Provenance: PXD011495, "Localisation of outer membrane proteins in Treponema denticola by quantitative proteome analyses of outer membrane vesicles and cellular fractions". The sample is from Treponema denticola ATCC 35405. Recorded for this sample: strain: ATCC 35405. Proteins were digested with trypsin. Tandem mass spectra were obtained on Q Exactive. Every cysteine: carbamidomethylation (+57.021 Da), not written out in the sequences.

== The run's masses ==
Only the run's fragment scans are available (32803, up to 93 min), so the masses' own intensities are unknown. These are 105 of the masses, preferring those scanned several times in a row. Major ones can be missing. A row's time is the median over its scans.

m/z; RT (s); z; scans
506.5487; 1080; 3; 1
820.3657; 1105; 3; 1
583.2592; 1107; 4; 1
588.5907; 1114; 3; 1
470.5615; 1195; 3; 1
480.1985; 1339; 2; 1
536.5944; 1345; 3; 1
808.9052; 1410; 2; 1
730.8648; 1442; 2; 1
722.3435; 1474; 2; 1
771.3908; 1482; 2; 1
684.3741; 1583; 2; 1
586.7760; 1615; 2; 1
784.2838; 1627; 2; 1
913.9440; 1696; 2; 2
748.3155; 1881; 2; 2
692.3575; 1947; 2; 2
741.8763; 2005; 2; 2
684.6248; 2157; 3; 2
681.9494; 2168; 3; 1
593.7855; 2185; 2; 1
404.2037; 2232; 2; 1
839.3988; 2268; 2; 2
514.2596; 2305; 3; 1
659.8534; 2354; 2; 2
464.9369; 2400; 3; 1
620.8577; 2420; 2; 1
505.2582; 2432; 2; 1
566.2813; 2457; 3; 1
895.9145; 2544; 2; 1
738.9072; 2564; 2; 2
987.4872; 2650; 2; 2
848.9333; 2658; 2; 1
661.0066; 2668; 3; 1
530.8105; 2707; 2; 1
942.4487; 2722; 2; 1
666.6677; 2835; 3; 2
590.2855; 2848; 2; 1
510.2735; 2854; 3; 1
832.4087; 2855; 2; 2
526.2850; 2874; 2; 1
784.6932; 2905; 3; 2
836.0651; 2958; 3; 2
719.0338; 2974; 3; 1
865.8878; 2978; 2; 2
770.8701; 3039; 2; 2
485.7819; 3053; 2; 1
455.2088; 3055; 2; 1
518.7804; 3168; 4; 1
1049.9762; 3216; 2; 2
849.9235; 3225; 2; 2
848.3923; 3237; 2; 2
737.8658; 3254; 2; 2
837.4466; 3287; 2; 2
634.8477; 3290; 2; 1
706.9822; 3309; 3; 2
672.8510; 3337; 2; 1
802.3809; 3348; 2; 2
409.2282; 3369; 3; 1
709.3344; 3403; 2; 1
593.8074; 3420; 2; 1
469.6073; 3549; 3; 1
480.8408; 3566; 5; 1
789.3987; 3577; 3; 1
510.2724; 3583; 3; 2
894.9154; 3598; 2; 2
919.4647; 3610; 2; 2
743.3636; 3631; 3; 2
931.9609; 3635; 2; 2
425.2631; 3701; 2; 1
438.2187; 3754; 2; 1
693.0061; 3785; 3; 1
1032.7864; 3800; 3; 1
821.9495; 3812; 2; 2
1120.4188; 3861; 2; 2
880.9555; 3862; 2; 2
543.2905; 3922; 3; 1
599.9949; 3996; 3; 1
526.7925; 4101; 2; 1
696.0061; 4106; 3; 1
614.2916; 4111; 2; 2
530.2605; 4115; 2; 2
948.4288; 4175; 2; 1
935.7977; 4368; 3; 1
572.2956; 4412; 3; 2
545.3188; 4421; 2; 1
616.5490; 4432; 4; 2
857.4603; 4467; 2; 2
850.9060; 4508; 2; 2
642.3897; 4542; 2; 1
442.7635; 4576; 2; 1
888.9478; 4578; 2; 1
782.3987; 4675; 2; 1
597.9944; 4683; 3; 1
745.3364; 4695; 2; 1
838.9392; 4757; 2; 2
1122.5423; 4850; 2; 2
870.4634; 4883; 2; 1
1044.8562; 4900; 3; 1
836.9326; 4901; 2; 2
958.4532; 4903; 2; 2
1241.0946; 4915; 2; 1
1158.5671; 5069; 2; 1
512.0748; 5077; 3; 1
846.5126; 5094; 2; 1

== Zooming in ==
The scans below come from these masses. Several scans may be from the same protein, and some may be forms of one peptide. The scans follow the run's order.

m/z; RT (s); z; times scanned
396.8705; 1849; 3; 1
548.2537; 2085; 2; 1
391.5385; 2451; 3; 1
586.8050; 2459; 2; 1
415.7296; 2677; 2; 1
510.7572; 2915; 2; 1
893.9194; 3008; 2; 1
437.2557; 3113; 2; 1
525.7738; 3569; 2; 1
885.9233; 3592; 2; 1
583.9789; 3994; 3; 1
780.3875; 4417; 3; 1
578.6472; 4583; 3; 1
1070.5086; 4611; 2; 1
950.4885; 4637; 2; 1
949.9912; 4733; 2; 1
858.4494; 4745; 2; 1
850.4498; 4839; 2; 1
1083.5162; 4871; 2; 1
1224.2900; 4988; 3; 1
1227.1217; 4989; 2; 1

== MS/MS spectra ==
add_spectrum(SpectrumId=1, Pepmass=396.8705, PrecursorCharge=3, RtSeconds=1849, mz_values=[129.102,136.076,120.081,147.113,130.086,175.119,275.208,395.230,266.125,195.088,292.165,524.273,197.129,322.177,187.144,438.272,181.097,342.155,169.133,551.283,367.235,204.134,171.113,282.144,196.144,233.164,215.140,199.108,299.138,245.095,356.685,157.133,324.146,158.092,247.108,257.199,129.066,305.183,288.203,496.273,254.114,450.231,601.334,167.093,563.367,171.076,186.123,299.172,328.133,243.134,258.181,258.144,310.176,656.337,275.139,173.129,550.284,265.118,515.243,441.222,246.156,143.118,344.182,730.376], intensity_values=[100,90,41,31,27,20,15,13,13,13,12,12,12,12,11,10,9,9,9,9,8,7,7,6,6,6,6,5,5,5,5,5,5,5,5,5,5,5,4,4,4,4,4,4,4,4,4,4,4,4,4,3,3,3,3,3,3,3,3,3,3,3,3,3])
Peptide: M[+15.9949]PTIEYYKK
Estimated probability: 0.99
Other possibilities: none
Source protein: Probable cytosol aminopeptidase (pepA, Q73QZ3)
What each peak is:
- 147.113: y1 +K
- 275.208: y2 +K
- 438.272: y3 +Y
- 601.334: y4 +Y
- 730.376: y5 +E
- 245.095: b2 +M[+15.9949]P
- 129.102: y1-18
- 130.086: y1-17
- 257.199: y2-18
- 258.181: y2-17
- 356.685: y5-18^2+
- 181.097: b2-64
- 282.144: b3-64
- 328.133: b3-18
- 395.230: b4-64
- 524.273: b5-64
- 344.182: internal TIE
- 136.076: imm Y

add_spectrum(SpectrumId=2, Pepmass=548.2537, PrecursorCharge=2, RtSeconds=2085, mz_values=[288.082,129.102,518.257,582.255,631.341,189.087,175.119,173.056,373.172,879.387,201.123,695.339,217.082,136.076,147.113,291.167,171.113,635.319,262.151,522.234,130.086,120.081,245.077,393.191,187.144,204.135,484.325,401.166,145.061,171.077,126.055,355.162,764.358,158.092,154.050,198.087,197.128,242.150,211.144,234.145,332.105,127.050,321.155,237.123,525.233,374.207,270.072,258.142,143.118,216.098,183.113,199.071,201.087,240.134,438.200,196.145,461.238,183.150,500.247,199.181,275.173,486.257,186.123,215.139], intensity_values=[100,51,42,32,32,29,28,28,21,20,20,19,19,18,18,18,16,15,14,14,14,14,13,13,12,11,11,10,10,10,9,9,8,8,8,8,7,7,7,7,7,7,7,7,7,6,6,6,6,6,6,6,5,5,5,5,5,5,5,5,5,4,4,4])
Peptide: N[+0.9840]GDIIGSM[+15.9949]SGK
Estimated probability: 0.98
Other possibilities: none
Source protein: Probable cytosol aminopeptidase (pepA, Q73QZ3)
What each peak is:
- 147.113: y1 +K
- 204.135: y2 +G
- 291.167: y3 +S
- 438.200: y4 +M[+15.9949]
- 525.233: y5 +S
- 582.255: y6 +G
- 695.339: y7 +I
- 173.056: b2 +N[+0.9840]G
- 288.082: b3 +D
- 401.166: b4 +I
- 129.102: y1-18
- 130.086: y1-17
- 186.123: y2-18
- 461.238: y5-64
- 518.257: y6-64
- 631.341: y7-64
- 270.072: b3-18
- 145.061: a2
- 373.172: a4

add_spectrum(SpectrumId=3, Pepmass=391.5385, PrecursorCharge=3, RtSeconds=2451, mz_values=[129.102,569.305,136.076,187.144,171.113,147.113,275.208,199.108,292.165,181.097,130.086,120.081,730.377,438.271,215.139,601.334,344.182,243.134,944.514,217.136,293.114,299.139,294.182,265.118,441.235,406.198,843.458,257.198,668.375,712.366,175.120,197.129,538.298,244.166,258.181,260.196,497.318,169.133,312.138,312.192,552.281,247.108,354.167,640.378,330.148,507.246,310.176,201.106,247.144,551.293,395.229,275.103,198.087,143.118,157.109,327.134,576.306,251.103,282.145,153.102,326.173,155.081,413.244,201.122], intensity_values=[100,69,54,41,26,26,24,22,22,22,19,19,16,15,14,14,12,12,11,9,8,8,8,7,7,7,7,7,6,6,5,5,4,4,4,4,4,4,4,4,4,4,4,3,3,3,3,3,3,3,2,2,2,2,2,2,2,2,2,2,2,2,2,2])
Relative to scan 1, this peptide measures about 16.00 Da lighter. Shared peaks include scan 1's y1, y2, y3, y4 and y5.
Peptide: MPTIEYYKK
Estimated probability: 0.99
Other possibilities: none
Source protein: Probable cytosol aminopeptidase (pepA, Q73QZ3)
What each peak is:
- 147.113: y1 +K
- 275.208: y2 +K
- 438.271: y3 +Y
- 601.334: y4 +Y
- 730.377: y5 +E
- 843.458: y6 +I
- 944.514: y7 +T
- 330.148: b3 +MPT
- 129.102: y1-18
- 130.086: y1-17
- 257.198: y2-18
- 258.181: y2-17
- 712.366: y5-18
- 312.138: b3-18
- 201.106: a2
- 294.182: internal PTI-18
- 312.192: internal PTI
- 326.173: internal TIE-18
- 344.182: internal TIE
- 406.198: internal IEY
- 441.235: internal PTIE
- 507.246: internal TIEY
- 136.076: imm Y

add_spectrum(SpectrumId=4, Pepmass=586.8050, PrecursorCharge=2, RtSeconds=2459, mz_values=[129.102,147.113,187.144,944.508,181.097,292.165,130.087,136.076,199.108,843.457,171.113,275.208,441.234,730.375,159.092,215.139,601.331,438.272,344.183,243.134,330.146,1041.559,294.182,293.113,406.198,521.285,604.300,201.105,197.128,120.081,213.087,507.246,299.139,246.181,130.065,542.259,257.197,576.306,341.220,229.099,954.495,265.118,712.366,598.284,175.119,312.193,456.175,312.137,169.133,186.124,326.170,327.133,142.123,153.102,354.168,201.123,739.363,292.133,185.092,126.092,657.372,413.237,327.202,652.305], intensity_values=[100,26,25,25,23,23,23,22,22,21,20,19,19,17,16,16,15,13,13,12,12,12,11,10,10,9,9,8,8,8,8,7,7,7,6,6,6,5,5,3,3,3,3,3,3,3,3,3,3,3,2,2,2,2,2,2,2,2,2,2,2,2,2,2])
Same neutral mass as scan 3, at another charge and at about the same time. Recurring here: scan 3's b3, y1, y2, y3, y4, y5, y6 and y7.
Peptide: MPTIEYYKK
Estimated probability: 0.99
Other possibilities: none
Source protein: Probable cytosol aminopeptidase (pepA, Q73QZ3)
What each peak is:
- 147.113: y1 +K
- 275.208: y2 +K
- 438.272: y3 +Y
- 601.331: y4 +Y
- 730.375: y5 +E
- 843.457: y6 +I
- 944.508: y7 +T
- 1041.559: y8 +P
- 521.285: y8^2+
- 229.099: b2 +MP
- 330.146: b3 +T
- 129.102: y1-18
- 130.087: y1-17
- 257.197: y2-18
- 712.366: y5-18
- 312.137: b3-18
- 201.105: a2
- 294.182: internal PTI-18
- 312.193: internal PTI
- 326.170: internal TIE-18
- 344.183: internal TIE
- 406.198: internal IEY
- 441.234: internal PTIE
- 456.175: internal EYY
- 507.246: internal TIEY
- 604.300: internal PTIEY
- 136.076: imm Y

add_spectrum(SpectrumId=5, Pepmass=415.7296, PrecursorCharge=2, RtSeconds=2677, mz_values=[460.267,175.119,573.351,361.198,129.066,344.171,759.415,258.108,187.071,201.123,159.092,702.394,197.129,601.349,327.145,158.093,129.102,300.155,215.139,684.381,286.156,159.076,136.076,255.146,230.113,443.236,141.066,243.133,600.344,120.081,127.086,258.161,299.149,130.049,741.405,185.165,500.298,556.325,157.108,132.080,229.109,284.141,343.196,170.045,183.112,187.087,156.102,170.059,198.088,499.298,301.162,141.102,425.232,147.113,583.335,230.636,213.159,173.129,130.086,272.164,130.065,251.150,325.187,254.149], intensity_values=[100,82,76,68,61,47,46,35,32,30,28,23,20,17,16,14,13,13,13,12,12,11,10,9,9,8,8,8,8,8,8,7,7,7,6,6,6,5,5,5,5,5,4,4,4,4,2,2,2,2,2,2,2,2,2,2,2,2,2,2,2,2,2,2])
Peptide: AGEIVWR
Estimated probability: 0.99
Other possibilities: none
Source protein: Probable cytosol aminopeptidase (pepA, Q73QZ3)
What each peak is:
- 175.119: y1 +R
- 361.198: y2 +W
- 460.267: y3 +V
- 573.351: y4 +I
- 702.394: y5 +E
- 759.415: y6 +G
- 129.066: b2 +AG
- 258.108: b3 +E
- 157.108: y1-18
- 158.093: y1-17
- 344.171: y2-17
- 443.236: y3-17
- 556.325: y4-17
- 684.381: y5-18
- 741.405: y6-18
- 230.113: a3
- 159.076: internal GE-28
- 185.165: internal IV-28
- 187.071: internal GE
- 213.159: internal IV
- 215.139: internal EI-28
- 243.133: internal EI
- 258.161: internal VW-28
- 286.156: internal VW
- 300.155: internal GEI
- 159.092: imm W

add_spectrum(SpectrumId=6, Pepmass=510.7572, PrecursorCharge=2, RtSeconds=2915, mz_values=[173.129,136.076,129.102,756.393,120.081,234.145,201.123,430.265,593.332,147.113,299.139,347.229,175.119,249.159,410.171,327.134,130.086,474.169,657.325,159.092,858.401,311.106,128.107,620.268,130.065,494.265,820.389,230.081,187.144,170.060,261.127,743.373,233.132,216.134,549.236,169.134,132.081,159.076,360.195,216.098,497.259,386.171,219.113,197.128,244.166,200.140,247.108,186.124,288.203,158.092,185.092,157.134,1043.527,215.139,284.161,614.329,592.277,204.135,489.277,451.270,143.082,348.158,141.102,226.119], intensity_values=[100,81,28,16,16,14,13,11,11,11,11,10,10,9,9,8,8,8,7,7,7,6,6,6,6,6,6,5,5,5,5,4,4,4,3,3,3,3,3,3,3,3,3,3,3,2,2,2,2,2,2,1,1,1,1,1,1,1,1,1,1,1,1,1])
Peptide: SLYYM[+15.9949]LSK
Estimated probability: 0.98
Other possibilities: none
Source protein: Probable cytosol aminopeptidase (pepA, Q73QZ3)
What each peak is:
- 147.113: y1 +K
- 234.145: y2 +S
- 347.229: y3 +L
- 494.265: y4 +M[+15.9949]
- 657.325: y5 +Y
- 820.389: y6 +Y
- 201.123: b2 +SL
- 129.102: y1-18
- 130.086: y1-17
- 216.134: y2-18
- 430.265: y4-64
- 593.332: y5-64
- 756.393: y6-64
- 173.129: a2
- 233.132: internal M[+15.9949]L-28
- 261.127: internal M[+15.9949]L
- 299.139: internal YY-28
- 311.106: internal YM[+15.9949]
- 327.134: internal YY
- 348.158: internal M[+15.9949]LS
- 474.169: internal YYM[+15.9949]
- 136.076: imm Y

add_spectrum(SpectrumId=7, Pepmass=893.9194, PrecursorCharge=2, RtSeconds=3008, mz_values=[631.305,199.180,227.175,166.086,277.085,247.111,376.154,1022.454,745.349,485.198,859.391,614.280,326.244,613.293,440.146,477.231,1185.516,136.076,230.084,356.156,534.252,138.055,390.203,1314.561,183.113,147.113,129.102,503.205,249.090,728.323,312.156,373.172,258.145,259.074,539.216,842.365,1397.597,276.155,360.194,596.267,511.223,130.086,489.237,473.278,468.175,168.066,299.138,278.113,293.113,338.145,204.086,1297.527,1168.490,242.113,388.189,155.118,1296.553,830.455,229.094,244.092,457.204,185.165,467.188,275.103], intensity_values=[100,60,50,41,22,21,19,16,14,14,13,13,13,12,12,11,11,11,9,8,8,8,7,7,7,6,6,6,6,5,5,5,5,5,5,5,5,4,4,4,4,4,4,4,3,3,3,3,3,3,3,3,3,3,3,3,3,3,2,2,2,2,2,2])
Peptide: LIVM[+15.9949]EYYNNPGSNEK
Estimated probability: 0.99
Other possibilities: none
Source protein: Probable cytosol aminopeptidase (pepA, Q73QZ3)
What each peak is:
- 147.113: y1 +K
- 276.155: y2 +E
- 390.203: y3 +N
- 477.231: y4 +S
- 534.252: y5 +G
- 631.305: y6 +P
- 745.349: y7 +N
- 859.391: y8 +N
- 1022.454: y9 +Y
- 1185.516: y10 +Y
- 1314.561: y11 +E
- 227.175: b2 +LI
- 326.244: b3 +V
- 473.278: b4 +M[+15.9949]
- 129.102: y1-18
- 130.086: y1-17
- 258.145: y2-18
- 613.293: y6-18
- 614.280: y6-17
- 728.323: y7-17
- 842.365: y8-17
- 1168.490: y10-17
- 1296.553: y11-18
- 1297.527: y11-17
- 1397.597: y12-64
- 199.180: a2
- 229.094: internal NN
- 242.113: internal PGS
- 244.092: internal NE
- 247.111: internal VM[+15.9949]
- 249.090: internal M[+15.9949]E-28
- 259.074: internal M[+15.9949]E-18
- 275.103: internal EY-18
- 277.085: internal M[+15.9949]E
- 278.113: internal YN
- 293.113: internal EY
- 356.156: internal NPGS
- 360.194: internal IVM[+15.9949]
- 376.154: internal VM[+15.9949]E
- 440.146: internal M[+15.9949]EY
- 485.198: internal PGSNE
- 489.237: internal IVM[+15.9949]E
- 539.216: internal VM[+15.9949]EY
- 136.076: imm Y

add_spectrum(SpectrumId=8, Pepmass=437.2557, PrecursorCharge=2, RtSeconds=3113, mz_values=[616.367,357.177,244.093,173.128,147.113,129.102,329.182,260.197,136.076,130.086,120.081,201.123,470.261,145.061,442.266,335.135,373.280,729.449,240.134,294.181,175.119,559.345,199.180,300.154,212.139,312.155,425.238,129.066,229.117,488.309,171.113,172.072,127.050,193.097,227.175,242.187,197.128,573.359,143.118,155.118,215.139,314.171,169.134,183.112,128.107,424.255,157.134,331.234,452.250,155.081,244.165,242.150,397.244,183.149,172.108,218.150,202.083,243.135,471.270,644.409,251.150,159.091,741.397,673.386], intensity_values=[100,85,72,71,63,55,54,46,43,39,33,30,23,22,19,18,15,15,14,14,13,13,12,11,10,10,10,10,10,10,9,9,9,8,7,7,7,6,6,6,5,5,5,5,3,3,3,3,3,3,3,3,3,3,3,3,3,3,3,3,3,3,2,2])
Peptide: GSLGADLIK
Estimated probability: 0.99
Other possibilities: none
Source protein: Amino acid ABC transporter, amino acid-binding protein, putative (TDE_2091, Q73KX6)
What each peak is:
- 147.113: y1 +K
- 260.197: y2 +I
- 373.280: y3 +L
- 488.309: y4 +D
- 559.345: y5 +A
- 616.367: y6 +G
- 729.449: y7 +L
- 145.061: b2 +GS
- 129.102: y1-18
- 130.086: y1-17
- 242.187: y2-18
- 127.050: b2-18
- 240.134: b3-18
- 242.150: internal LGA
- 244.093: internal GAD
- 300.154: internal ADL
- 329.182: internal SLGA
- 357.177: internal LGAD

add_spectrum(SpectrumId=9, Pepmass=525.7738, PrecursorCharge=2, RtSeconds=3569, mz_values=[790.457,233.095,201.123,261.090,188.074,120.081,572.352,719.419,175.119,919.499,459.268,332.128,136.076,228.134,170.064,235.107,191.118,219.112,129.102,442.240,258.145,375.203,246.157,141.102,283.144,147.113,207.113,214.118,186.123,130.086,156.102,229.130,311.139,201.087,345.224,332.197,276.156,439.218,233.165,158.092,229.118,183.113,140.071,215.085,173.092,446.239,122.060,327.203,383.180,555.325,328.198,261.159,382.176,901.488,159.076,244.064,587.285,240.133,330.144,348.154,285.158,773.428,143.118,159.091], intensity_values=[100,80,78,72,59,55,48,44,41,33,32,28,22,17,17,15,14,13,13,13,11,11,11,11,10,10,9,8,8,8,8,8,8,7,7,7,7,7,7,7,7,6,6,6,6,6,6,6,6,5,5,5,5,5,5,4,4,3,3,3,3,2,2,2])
Peptide: MEAFLNVAR
Estimated probability: 0.99
Other possibilities: none
Source protein: Probable cytosol aminopeptidase (pepA, Q73QZ3)
What each peak is:
- 175.119: y1 +R
- 246.157: y2 +A
- 345.224: y3 +V
- 459.268: y4 +N
- 572.352: y5 +L
- 719.419: y6 +F
- 790.457: y7 +A
- 919.499: y8 +E
- 261.090: b2 +ME
- 332.128: b3 +A
- 158.092: y1-17
- 229.130: y2-17
- 328.198: y3-17
- 442.240: y4-17
- 555.325: y5-17
- 773.428: y7-17
- 901.488: y8-18
- 233.095: a2
- 173.092: internal EA-28
- 186.123: internal NV-28
- 191.118: internal AF-28
- 201.087: internal EA
- 214.118: internal NV
- 219.112: internal AF
- 228.134: internal LN
- 233.165: internal FL-28
- 261.159: internal FL
- 285.158: internal NVA
- 327.203: internal LNV
- 330.144: internal EAF-18
- 332.197: internal AFL
- 348.154: internal EAF
- 375.203: internal FLN
- 446.239: internal AFLN
- 120.081: imm F

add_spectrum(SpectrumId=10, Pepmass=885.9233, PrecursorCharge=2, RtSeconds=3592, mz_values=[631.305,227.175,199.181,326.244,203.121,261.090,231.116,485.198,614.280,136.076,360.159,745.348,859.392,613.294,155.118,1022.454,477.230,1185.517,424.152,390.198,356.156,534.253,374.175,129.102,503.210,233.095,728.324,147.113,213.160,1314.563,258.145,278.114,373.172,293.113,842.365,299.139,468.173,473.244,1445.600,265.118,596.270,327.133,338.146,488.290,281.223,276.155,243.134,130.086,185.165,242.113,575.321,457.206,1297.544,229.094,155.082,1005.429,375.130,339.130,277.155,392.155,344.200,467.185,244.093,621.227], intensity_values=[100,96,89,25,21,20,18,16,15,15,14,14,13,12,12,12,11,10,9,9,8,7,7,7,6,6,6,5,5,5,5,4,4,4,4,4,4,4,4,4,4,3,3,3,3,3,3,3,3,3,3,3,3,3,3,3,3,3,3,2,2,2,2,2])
Relative to scan 7, this peptide measures about 15.99 Da lighter. Recurring here: scan 7's y4, y5, y6, y7, y8, y9, y10 and y11.
Peptide: LIVMEYYNNPGSNEK
Estimated probability: 0.99
Other possibilities: none
Source protein: Probable cytosol aminopeptidase (pepA, Q73QZ3)
What each peak is:
- 147.113: y1 +K
- 276.155: y2 +E
- 390.198: y3 +N
- 477.230: y4 +S
- 534.253: y5 +G
- 631.305: y6 +P
- 745.348: y7 +N
- 859.392: y8 +N
- 1022.454: y9 +Y
- 1185.517: y10 +Y
- 1314.563: y11 +E
- 1445.600: y12 +M
- 227.175: b2 +LI
- 326.244: b3 +V
- 129.102: y1-18
- 130.086: y1-17
- 258.145: y2-18
- 613.294: y6-18
- 614.280: y6-17
- 728.324: y7-17
- 842.365: y8-17
- 1005.429: y9-17
- 1297.544: y11-17
- 199.181: a2
- 155.082: internal PG
- 185.165: internal IV-28
- 203.121: internal VM-28
- 213.160: internal IV
- 229.094: internal NN
- 231.116: internal VM
- 233.095: internal ME-28
- 242.113: internal PGS
- 244.093: internal NE
- 261.090: internal ME
- 265.118: internal EY-28
- 278.114: internal YN
- 293.113: internal EY
- 299.139: internal YY-28
- 327.133: internal YY
- 344.200: internal IVM
- 356.156: internal NPGS
- 360.159: internal VME
- 392.155: internal YNN
- 424.152: internal MEY
- 473.244: internal IVME
- 485.198: internal PGSNE
- 136.076: imm Y

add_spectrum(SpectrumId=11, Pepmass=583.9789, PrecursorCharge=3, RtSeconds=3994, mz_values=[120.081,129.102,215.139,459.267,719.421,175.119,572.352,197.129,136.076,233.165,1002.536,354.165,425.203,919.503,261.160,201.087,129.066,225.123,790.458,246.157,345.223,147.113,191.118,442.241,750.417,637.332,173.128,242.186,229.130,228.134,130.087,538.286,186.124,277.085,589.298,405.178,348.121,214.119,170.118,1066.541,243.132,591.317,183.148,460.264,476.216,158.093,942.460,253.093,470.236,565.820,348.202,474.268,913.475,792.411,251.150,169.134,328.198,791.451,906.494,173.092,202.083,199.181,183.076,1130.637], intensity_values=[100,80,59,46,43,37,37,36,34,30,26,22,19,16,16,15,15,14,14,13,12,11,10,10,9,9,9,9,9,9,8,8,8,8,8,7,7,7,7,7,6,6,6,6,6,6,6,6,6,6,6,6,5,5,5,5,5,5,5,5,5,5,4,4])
Against scan 9, the neutral mass is about 699.38 Da heavier. The peaks in common include that scan's y1, y2, y3, y4, y5, y6, y7 and y8.
Peptide: EIEALKM[+15.9949]EAFLNVAR
Estimated probability: 0.99
Other possibilities: none
Source protein: Probable cytosol aminopeptidase (pepA, Q73QZ3)
What each peak is:
- 175.119: y1 +R
- 246.157: y2 +A
- 345.223: y3 +V
- 459.267: y4 +N
- 572.352: y5 +L
- 719.421: y6 +F
- 790.458: y7 +A
- 919.503: y8 +E
- 1066.541: y9 +M[+15.9949]
- 243.132: b2 +EI
- 158.093: y1-17
- 229.130: y2-17
- 328.198: y3-17
- 442.241: y4-17
- 1002.536: y9-64
- 1130.637: y10-64
- 225.123: b2-18
- 354.165: b3-18
- 425.203: b4-18
- 538.286: b5-18
- 942.460: b8-18
- 637.332: b11-18^2+
- 215.139: a2
- 173.092: internal EA-28
- 183.076: internal EA-18
- 186.124: internal NV-28
- 201.087: internal EA
- 214.119: internal NV
- 228.134: internal LN
- 233.165: internal FL-28
- 242.186: internal LK
- 261.160: internal FL
- 277.085: internal M[+15.9949]E
- 348.121: internal M[+15.9949]EA
- 405.178: internal KM[+15.9949]E
- 474.268: internal FLNV
- 476.216: internal KM[+15.9949]EA
- 120.081: imm F

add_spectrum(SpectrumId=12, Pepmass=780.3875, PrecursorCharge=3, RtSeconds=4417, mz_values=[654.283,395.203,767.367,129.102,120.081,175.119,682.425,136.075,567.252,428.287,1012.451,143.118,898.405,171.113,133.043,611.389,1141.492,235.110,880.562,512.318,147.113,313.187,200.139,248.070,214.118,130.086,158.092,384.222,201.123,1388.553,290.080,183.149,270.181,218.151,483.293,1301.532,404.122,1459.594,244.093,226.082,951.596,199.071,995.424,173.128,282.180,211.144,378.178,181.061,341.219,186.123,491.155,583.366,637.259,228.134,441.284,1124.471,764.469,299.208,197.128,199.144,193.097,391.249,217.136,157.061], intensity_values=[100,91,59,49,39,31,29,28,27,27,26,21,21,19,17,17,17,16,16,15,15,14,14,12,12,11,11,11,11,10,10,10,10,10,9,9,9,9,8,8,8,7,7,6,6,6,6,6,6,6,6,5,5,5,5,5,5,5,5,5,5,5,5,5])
Peptide: AKVNVVAVVASCENMISGDGYR
Estimated probability: 0.99
Other possibilities: none
Source protein: Probable cytosol aminopeptidase (pepA, Q73QZ3)
What each peak is:
- 175.119: y1 +R
- 395.203: y3 +GY
- 567.252: y5 +GD
- 654.283: y6 +S
- 767.367: y7 +I
- 898.405: y8 +M
- 1012.451: y9 +N
- 1141.492: y10 +E
- 1301.532: y11 +C
- 1388.553: y12 +S
- 1459.594: y13 +A
- 200.139: b2 +AK
- 299.208: b3 +V
- 512.318: b5 +NV
- 611.389: b6 +V
- 682.425: b7 +A
- 391.249: b8^2+ +V
- 880.562: b9 +V
- 951.596: b10 +A
- 158.092: y1-17
- 378.178: y3-17
- 637.259: y6-17
- 995.424: y9-17
- 1124.471: y10-17
- 282.180: b3-17
- 764.469: b8-17
- 143.118: internal VA-28
- 171.113: internal VA
- 173.128: internal IS-28
- 186.123: internal VN-28
- 199.144: internal VV
- 201.123: internal IS
- 214.118: internal VN
- 226.082: internal EN-18
- 244.093: internal EN
- 248.070: internal SC
- 270.181: internal VVA
- 290.080: internal CE
- 313.187: internal VNV
- 341.219: internal AVVA
- 384.222: internal NVVA
- 404.122: internal CEN
- 441.284: internal KVNV
- 491.155: internal SCEN
- 133.043: imm C(cam)
- 136.075: imm Y

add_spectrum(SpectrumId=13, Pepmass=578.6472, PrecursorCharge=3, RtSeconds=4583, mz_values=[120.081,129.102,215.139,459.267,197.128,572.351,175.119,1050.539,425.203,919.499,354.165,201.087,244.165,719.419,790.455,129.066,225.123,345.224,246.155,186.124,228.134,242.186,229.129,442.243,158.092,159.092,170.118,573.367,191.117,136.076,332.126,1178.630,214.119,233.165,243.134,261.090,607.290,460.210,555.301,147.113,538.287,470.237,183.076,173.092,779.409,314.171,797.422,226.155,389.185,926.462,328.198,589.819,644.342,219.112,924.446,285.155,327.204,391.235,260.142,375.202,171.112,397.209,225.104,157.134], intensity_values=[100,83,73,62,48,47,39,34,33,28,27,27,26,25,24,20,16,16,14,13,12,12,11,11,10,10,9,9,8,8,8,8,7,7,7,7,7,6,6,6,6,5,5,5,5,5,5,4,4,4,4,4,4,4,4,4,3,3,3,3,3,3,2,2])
Compared with scan 11, the neutral mass is about 16.00 Da lighter. Shared peaks include that scan's y1, y2, y3, y4, y5, y6, y7 and y8. Shifted by that mass: that scan's y9 to 1050.539.
Peptide: EIEALKMEAFLNVAR
Estimated probability: 0.99
Other possibilities: none
Source protein: Probable cytosol aminopeptidase (pepA, Q73QZ3)
What each peak is:
- 175.119: y1 +R
- 246.155: y2 +A
- 345.224: y3 +V
- 459.267: y4 +N
- 572.351: y5 +L
- 719.419: y6 +F
- 790.455: y7 +A
- 919.499: y8 +E
- 1050.539: y9 +M
- 1178.630: y10 +K
- 589.819: y10^2+
- 243.134: b2 +EI
- 158.092: y1-17
- 229.129: y2-17
- 328.198: y3-17
- 442.243: y4-17
- 225.123: b2-18
- 354.165: b3-18
- 425.203: b4-18
- 538.287: b5-18
- 797.422: b7-18
- 926.462: b8-18
- 215.139: a2
- 171.112: internal VA
- 173.092: internal EA-28
- 183.076: internal EA-18
- 186.124: internal NV-28
- 191.117: internal AF-28
- 201.087: internal EA
- 214.119: internal NV
- 219.112: internal AF
- 228.134: internal LN
- 242.186: internal LK
- 260.142: internal KM
- 261.090: internal ME
- 285.155: internal NVA
- 314.171: internal IEA
- 327.204: internal LNV
- 332.126: internal MEA
- 375.202: internal FLN
- 389.185: internal KME
- 120.081: imm F

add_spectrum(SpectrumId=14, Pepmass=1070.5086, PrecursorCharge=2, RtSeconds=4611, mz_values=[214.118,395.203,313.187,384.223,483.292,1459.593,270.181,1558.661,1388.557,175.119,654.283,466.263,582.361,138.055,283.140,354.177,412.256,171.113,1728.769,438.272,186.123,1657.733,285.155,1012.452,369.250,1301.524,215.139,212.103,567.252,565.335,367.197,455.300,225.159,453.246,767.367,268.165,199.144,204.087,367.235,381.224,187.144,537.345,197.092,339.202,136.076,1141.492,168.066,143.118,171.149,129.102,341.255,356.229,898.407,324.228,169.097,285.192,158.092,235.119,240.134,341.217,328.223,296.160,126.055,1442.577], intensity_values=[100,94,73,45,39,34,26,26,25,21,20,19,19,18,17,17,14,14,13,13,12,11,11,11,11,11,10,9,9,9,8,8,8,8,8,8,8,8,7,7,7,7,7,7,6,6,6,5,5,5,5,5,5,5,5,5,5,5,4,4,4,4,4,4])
Against scan 12, the neutral mass is about 199.14 Da lighter. Recurring here: that scan's y6, y7, y8, y9, y10, y11, y12 and y13. Moved by the same mass: that scan's b5 to 313.187 (b3 here), b6 to 412.256 (b4 here), b7 to 483.292 (b5 here).
Peptide: VNVVAVVASCENMISGDGYR
Estimated probability: 0.99
Other possibilities: none
Source protein: Probable cytosol aminopeptidase (pepA, Q73QZ3)
What each peak is:
- 175.119: y1 +R
- 395.203: y3 +GY
- 567.252: y5 +GD
- 654.283: y6 +S
- 767.367: y7 +I
- 898.407: y8 +M
- 1012.452: y9 +N
- 1141.492: y10 +E
- 1301.524: y11 +C
- 1388.557: y12 +S
- 1459.593: y13 +A
- 1558.661: y14 +V
- 1657.733: y15 +V
- 1728.769: y16 +A
- 214.118: b2 +VN
- 313.187: b3 +V
- 412.256: b4 +V
- 483.292: b5 +A
- 582.361: b6 +V
- 158.092: y1-17
- 1442.577: y13-17
- 197.092: b2-17
- 296.160: b3-17
- 466.263: b5-17
- 565.335: b6-17
- 186.123: a2
- 285.192: a3
- 455.300: a5
- 143.118: internal VA-28
- 171.113: internal VA
- 171.149: internal VV-28
- 199.144: internal VV
- 270.181: internal VVA
- 341.217: internal AVVA
- 369.250: internal VVAV
- 384.223: internal NVVA
- 136.076: imm Y

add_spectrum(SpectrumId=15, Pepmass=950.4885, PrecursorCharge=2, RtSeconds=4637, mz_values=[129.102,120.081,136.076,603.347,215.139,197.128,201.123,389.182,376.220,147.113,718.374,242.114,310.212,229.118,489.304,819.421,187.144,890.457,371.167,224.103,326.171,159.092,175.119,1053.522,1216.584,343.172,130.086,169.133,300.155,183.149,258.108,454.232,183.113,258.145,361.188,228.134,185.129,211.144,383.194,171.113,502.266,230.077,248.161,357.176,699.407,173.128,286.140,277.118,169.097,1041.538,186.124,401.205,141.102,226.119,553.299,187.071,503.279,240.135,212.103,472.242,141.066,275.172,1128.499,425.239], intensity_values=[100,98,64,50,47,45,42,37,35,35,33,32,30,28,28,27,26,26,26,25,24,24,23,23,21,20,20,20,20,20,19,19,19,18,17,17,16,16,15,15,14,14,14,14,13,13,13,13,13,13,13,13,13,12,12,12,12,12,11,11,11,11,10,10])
Peptide: LTLADAVYYATN[+0.9840]NLGATK
Estimated probability: 0.95
Other possibilities: LTLADAVYYATNN[+0.9840]LGATK (0.05)
Too few site-determining ions to place the modification firmly.
Source protein: Probable cytosol aminopeptidase (pepA, Q73QZ3)
What each peak is under the best match:
- 147.113: y1 +K
- 248.161: y2 +T
- 376.220: y4 +GA
- 489.304: y5 +L
- 603.347: y6 +N
- 718.374: y7 +N[+0.9840]
- 819.421: y8 +T
- 890.457: y9 +A
- 1053.522: y10 +Y
- 1216.584: y11 +Y
- 215.139: b2 +LT
- 129.102: y1-18
- 130.086: y1-17
- 197.128: b2-18
- 310.212: b3-18
- 187.144: a2
- 258.108: internal ADA
- 286.140: internal DAV
- 300.155: internal LAD
- 357.176: internal ADAV
- 401.205: internal TLAD
- 136.076: imm Y

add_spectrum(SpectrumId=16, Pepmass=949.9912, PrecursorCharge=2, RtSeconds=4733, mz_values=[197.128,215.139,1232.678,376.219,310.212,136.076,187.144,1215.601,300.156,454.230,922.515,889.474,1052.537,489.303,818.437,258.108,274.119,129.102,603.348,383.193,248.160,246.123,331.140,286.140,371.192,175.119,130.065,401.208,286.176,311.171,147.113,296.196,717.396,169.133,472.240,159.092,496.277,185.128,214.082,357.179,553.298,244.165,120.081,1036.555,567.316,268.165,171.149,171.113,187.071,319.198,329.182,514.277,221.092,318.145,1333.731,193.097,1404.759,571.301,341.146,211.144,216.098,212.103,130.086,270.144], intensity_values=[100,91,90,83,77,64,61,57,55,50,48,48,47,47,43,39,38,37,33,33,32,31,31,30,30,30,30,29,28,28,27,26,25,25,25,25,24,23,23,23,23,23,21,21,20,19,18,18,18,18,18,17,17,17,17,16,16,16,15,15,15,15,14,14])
Relative to scan 15, the neutral mass is about 0.99 Da lighter. Shared peaks include that scan's b2, y1, y2, y4, y5 and y6. Shifted by that mass: scan 15's y7 to 717.396, y8 to 818.437, y9 to 889.474, y10 to 1052.537, y11 to 1215.601.
Peptide: LTLADAVYYATNNLGATK
Estimated probability: 0.90
Other possibilities: none
Source protein: Probable cytosol aminopeptidase (pepA, Q73QZ3)
What each peak is:
- 147.113: y1 +K
- 248.160: y2 +T
- 319.198: y3 +A
- 376.219: y4 +G
- 489.303: y5 +L
- 603.348: y6 +N
- 717.396: y7 +N
- 818.437: y8 +T
- 889.474: y9 +A
- 1052.537: y10 +Y
- 1215.601: y11 +Y
- 215.139: b2 +LT
- 129.102: y1-18
- 130.086: y1-17
- 197.128: b2-18
- 310.212: b3-18
- 496.277: b5-18
- 567.316: b6-18
- 187.144: a2
- 171.113: internal AV
- 185.128: internal LA
- 187.071: internal AD
- 216.098: internal TN
- 258.108: internal ADA
- 268.165: internal TLA-18
- 286.140: internal DAV
- 286.176: internal TLA
- 300.156: internal LAD
- 357.179: internal ADAV
- 371.192: internal LADA
- 136.076: imm Y

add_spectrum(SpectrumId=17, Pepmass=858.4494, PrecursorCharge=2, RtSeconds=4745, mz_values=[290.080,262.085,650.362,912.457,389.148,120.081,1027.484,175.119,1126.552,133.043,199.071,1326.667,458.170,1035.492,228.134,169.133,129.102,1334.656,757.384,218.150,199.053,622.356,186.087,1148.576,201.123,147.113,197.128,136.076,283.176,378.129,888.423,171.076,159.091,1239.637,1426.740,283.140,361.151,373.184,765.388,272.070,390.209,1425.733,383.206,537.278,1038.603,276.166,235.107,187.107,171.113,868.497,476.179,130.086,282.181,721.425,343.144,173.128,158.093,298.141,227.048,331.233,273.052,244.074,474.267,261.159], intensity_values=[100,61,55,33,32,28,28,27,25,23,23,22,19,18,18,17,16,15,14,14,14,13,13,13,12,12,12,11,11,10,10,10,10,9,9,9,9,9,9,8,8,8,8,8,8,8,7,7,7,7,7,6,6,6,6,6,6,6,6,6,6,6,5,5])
Peptide: LGGMM[+15.9949]TAGLFVGSFLAK
Estimated probability: 0.75
Other possibilities: LGGM[+15.9949]MTAGLFVGSFLAK (0.15)
Too few site-determining ions to place the modification firmly.
Source protein: Probable cytosol aminopeptidase (pepA, Q73QZ3)
What each peak is under the best match:
- 147.113: y1 +K
- 218.150: y2 +A
- 331.233: y3 +L
- 622.356: y6 +GSF
- 721.425: y7 +V
- 868.497: y8 +F
- 1038.603: y10 +GL
- 171.113: b2 +LG
- 228.134: b3 +G
- 129.102: y1-18
- 130.086: y1-17
- 201.123: y2-17
- 120.081: imm F
Probably mixed in: CEVSLVDFDLFNTR, 2+, precursor 857.91. Ions: y1 175.119, y2 276.166, b2 290.080, b3 389.148, y3 390.209, b4 476.179, y4 537.278, y5 650.362, y6 765.388, y7 912.457, y8 1027.484, y9 1126.552, y10 1239.637, y11 1326.667, y12 1425.733

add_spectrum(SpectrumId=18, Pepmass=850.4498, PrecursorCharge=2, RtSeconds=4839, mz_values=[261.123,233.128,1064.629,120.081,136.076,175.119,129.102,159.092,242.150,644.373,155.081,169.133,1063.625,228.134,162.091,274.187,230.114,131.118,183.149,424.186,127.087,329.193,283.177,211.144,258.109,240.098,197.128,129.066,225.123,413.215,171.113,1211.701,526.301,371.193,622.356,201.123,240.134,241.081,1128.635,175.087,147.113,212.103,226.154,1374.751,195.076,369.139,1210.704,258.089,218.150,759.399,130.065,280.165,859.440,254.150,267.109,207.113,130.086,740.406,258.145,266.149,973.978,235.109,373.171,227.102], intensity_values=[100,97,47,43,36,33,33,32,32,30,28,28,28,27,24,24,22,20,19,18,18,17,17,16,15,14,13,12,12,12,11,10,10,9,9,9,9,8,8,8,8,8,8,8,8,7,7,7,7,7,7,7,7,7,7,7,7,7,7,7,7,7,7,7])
Peptide: LGGMMTAGLFVGSFLAK
Estimated probability: 0.90
Other possibilities: none
Source protein: Probable cytosol aminopeptidase (pepA, Q73QZ3)
What each peak is:
- 147.113: y1 +K
- 218.150: y2 +A
- 622.356: y6
- 171.113: b2 +LG
- 228.134: b3 +G
- 129.102: y1-18
- 130.086: y1-17
- 201.123: y2-17
- 120.081: imm F

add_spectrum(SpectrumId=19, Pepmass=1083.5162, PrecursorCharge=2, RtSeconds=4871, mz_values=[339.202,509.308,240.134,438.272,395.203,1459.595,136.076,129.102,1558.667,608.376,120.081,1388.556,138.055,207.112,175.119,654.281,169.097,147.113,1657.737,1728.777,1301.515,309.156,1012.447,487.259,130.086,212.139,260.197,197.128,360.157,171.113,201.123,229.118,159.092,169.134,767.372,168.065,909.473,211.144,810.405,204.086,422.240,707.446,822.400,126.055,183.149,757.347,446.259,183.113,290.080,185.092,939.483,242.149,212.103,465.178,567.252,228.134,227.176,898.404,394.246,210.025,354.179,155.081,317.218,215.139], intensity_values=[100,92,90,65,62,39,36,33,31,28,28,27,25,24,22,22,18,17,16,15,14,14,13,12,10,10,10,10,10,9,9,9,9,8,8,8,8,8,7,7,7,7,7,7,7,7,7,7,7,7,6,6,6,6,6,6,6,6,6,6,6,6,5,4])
Compared with scan 14, the neutral mass is about 26.02 Da heavier. Shared peaks include scan 14's y8, y9, y11, y12, y13, y14, y15 and y16. Shifted by that mass: scan 14's b2 to 240.134, b3 to 339.202, b4 to 438.272, b5 to 509.308, b6 to 608.376.
Peptide: [+26.0157]-VNVVAVVASCENMISGDGYR
Estimated probability: 0.90
Other possibilities: none
Source protein: Probable cytosol aminopeptidase (pepA, Q73QZ3)
What each peak is:
- 175.119: y1 +R
- 395.203: y3 +GY
- 567.252: y5 +GD
- 654.281: y6 +S
- 767.372: y7 +I
- 898.404: y8 +M
- 1012.447: y9 +N
- 1301.515: y11 +CE
- 1388.556: y12 +S
- 1459.595: y13 +A
- 1558.667: y14 +V
- 1657.737: y15 +V
- 1728.777: y16 +A
- 240.134: b2 +[+26.0157]-VN
- 339.202: b3 +V
- 438.272: b4 +V
- 509.308: b5 +A
- 608.376: b6 +V
- 707.446: b7 +V
- 212.139: a2
- 171.113: internal VA
- 183.113: internal IS-18
- 201.123: internal IS
- 290.080: internal CE
- 136.076: imm Y

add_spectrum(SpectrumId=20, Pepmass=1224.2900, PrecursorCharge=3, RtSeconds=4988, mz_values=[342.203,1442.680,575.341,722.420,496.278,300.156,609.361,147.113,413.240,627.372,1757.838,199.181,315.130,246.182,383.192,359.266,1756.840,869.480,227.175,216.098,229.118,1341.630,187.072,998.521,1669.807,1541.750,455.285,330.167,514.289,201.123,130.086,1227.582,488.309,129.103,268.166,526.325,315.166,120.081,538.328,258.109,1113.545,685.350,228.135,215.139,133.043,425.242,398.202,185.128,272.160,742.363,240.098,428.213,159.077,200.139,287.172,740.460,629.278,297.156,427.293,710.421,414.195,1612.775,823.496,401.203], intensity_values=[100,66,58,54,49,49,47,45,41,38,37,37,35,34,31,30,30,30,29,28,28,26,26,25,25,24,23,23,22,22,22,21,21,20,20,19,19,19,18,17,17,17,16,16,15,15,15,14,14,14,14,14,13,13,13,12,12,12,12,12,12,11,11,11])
Peptide: LIDLATLTGACVSALGEQVSGAVTNNDEFFSELVK as its M+2 isotope
Estimated probability: 0.98
Other possibilities: none
Source protein: Probable cytosol aminopeptidase (pepA, Q73QZ3)
What each peak is:
- 147.113: y1 +K
- 246.182: y2 +V
- 359.266: y3 +L
- 488.309: y4 +E
- 575.341: y5 +S
- 869.480: y7 +FF
- 998.521: y8 +E
- 1113.545: y9 +D
- 1227.582: y10 +N
- 1341.630: y11 +N
- 1442.680: y12 +T
- 1541.750: y13 +V
- 1612.775: y14 +A
- 1669.807: y15 +G
- 1756.840: y16 +S
- 227.175: b2 +LI
- 342.203: b3 +D
- 455.285: b4 +L
- 526.325: b5 +A
- 627.372: b6 +T
- 740.460: b7 +L
- 129.103: y1-18
- 130.086: y1-17
- 609.361: b6-18
- 823.496: b8-18
- 199.181: a2
- 427.293: a4
- 159.077: internal TG
- 185.128: internal LA
- 187.072: internal GE
- 200.139: internal QV-28
- 201.123: internal VT
- 215.139: internal TL
- 216.098: internal TN
- 228.135: internal QV
- 229.118: internal ID
- 240.098: internal EQ-18
- 258.109: internal EQ
- 272.160: internal LTG
- 297.156: internal QVS-18
- 300.156: internal DLA
- 315.130: internal GEQ
- 315.166: internal QVS
- 330.167: internal SEL
- 401.203: internal DLAT
- 413.240: internal IDLA
- 428.213: internal LGEQ
- 120.081: imm F
- 133.043: imm C(cam)
- 1757.838: y16 M+1

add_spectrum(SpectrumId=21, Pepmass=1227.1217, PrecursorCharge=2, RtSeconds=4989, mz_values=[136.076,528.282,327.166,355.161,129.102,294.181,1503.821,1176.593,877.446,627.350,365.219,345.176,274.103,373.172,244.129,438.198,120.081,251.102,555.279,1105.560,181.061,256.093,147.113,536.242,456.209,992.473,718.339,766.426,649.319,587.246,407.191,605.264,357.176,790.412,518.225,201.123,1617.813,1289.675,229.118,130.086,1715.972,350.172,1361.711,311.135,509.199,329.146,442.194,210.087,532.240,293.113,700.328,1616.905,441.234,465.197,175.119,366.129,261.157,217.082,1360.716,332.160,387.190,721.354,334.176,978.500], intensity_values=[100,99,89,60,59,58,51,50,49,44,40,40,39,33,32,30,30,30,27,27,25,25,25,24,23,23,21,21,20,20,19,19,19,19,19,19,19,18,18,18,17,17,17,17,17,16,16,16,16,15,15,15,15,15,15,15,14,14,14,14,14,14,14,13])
Peptide: ESGVYSLVEQAIALDSYVYAFK as its M+1 isotope
Estimated probability: 0.99
Other possibilities: none
Source protein: Amino acid ABC transporter, amino acid-binding protein, putative (TDE_2091, Q73KX6)
What each peak is:
- 147.113: y1 +K
- 294.181: y2 +F
- 365.219: y3 +A
- 528.282: y4 +Y
- 627.350: y5 +V
- 790.412: y6 +Y
- 877.446: y7 +S
- 992.473: y8 +D
- 1105.560: y9 +L
- 1176.593: y10 +A
- 1289.675: y11 +I
- 1360.716: y12 +A
- 1617.813: y14 +EQ
- 217.082: b2 +ES
- 274.103: b3 +G
- 373.172: b4 +V
- 129.102: y1-18
- 130.086: y1-17
- 256.093: b3-18
- 355.161: b4-18
- 518.225: b5-18
- 718.339: b7-18
- 345.176: a4
- 201.123: internal SL
- 229.118: internal VE
- 244.129: internal SGV
- 251.102: internal YS
- 311.135: internal EQA-18
- 329.146: internal EQA
- 332.160: internal VYS-18
- 334.176: internal VYA
- 350.172: internal VYS
- 357.176: internal VEQ
- 366.129: internal DSY
- 387.190: internal ALDS
- 407.191: internal SGVY
- 465.197: internal DSYV
- 120.081: imm F
- 136.076: imm Y
- 1361.711: y12 M+1

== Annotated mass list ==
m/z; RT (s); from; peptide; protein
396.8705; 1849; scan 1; M[+15.9949]PTIEYYKK; pepA
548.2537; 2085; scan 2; N[+0.9840]GDIIGSM[+15.9949]SGK; pepA
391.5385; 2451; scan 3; MPTIEYYKK; pepA
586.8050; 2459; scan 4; MPTIEYYKK; pepA
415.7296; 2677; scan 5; AGEIVWR; pepA
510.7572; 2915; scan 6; SLYYM[+15.9949]LSK; pepA
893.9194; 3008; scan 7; LIVM[+15.9949]EYYNNPGSNEK; pepA
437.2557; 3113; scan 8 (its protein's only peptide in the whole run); GSLGADLIK; Amino acid ABC transporter, amino acid-binding protein, putative (Q73KX6) (rests on one peptide)
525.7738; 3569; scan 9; MEAFLNVAR; pepA
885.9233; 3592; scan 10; LIVMEYYNNPGSNEK; pepA
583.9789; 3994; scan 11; EIEALKM[+15.9949]EAFLNVAR; pepA
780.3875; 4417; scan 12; AKVNVVAVVASCENMISGDGYR; pepA
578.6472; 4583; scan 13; EIEALKMEAFLNVAR; pepA
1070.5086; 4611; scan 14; VNVVAVVASCENMISGDGYR; pepA
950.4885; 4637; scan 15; LTLADAVYYATN[+0.9840]NLGATK (site uncertain); pepA
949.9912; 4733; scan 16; LTLADAVYYATNNLGATK; pepA
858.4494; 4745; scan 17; LGGMM[+15.9949]TAGLFVGSFLAK (site uncertain); pepA
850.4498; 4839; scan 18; LGGMMTAGLFVGSFLAK; pepA
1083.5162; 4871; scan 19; [+26.0157]-VNVVAVVASCENMISGDGYR; pepA
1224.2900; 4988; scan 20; LIDLATLTGACVSALGEQVSGAVTNNDEFFSELVK as its M+2 isotope; pepA
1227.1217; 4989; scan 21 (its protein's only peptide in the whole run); ESGVYSLVEQAIALDSYVYAFK as its M+1 isotope; Amino acid ABC transporter, amino acid-binding protein, putative (Q73KX6) (rests on one peptide)

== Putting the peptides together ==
- Scans 1, 2, 3, 4, 5, 6, 7, 9, 10, 11, 12, 13, 14, 15, 16, 17, 18, 19 and 20: 12 peptides of Probable cytosol aminopeptidase (pepA, Q73QZ3). These scans cover residues 200-214, 222-236, 284-316, 329-381, 386-401, 417-433 and 467-474 of its 476 residues.
- Scans 8 and 21: 2 peptides of Amino acid ABC transporter, amino acid-binding protein, putative (TDE_2091, Q73KX6). These scans cover residues 160-168 and 216-237 of its 277 residues.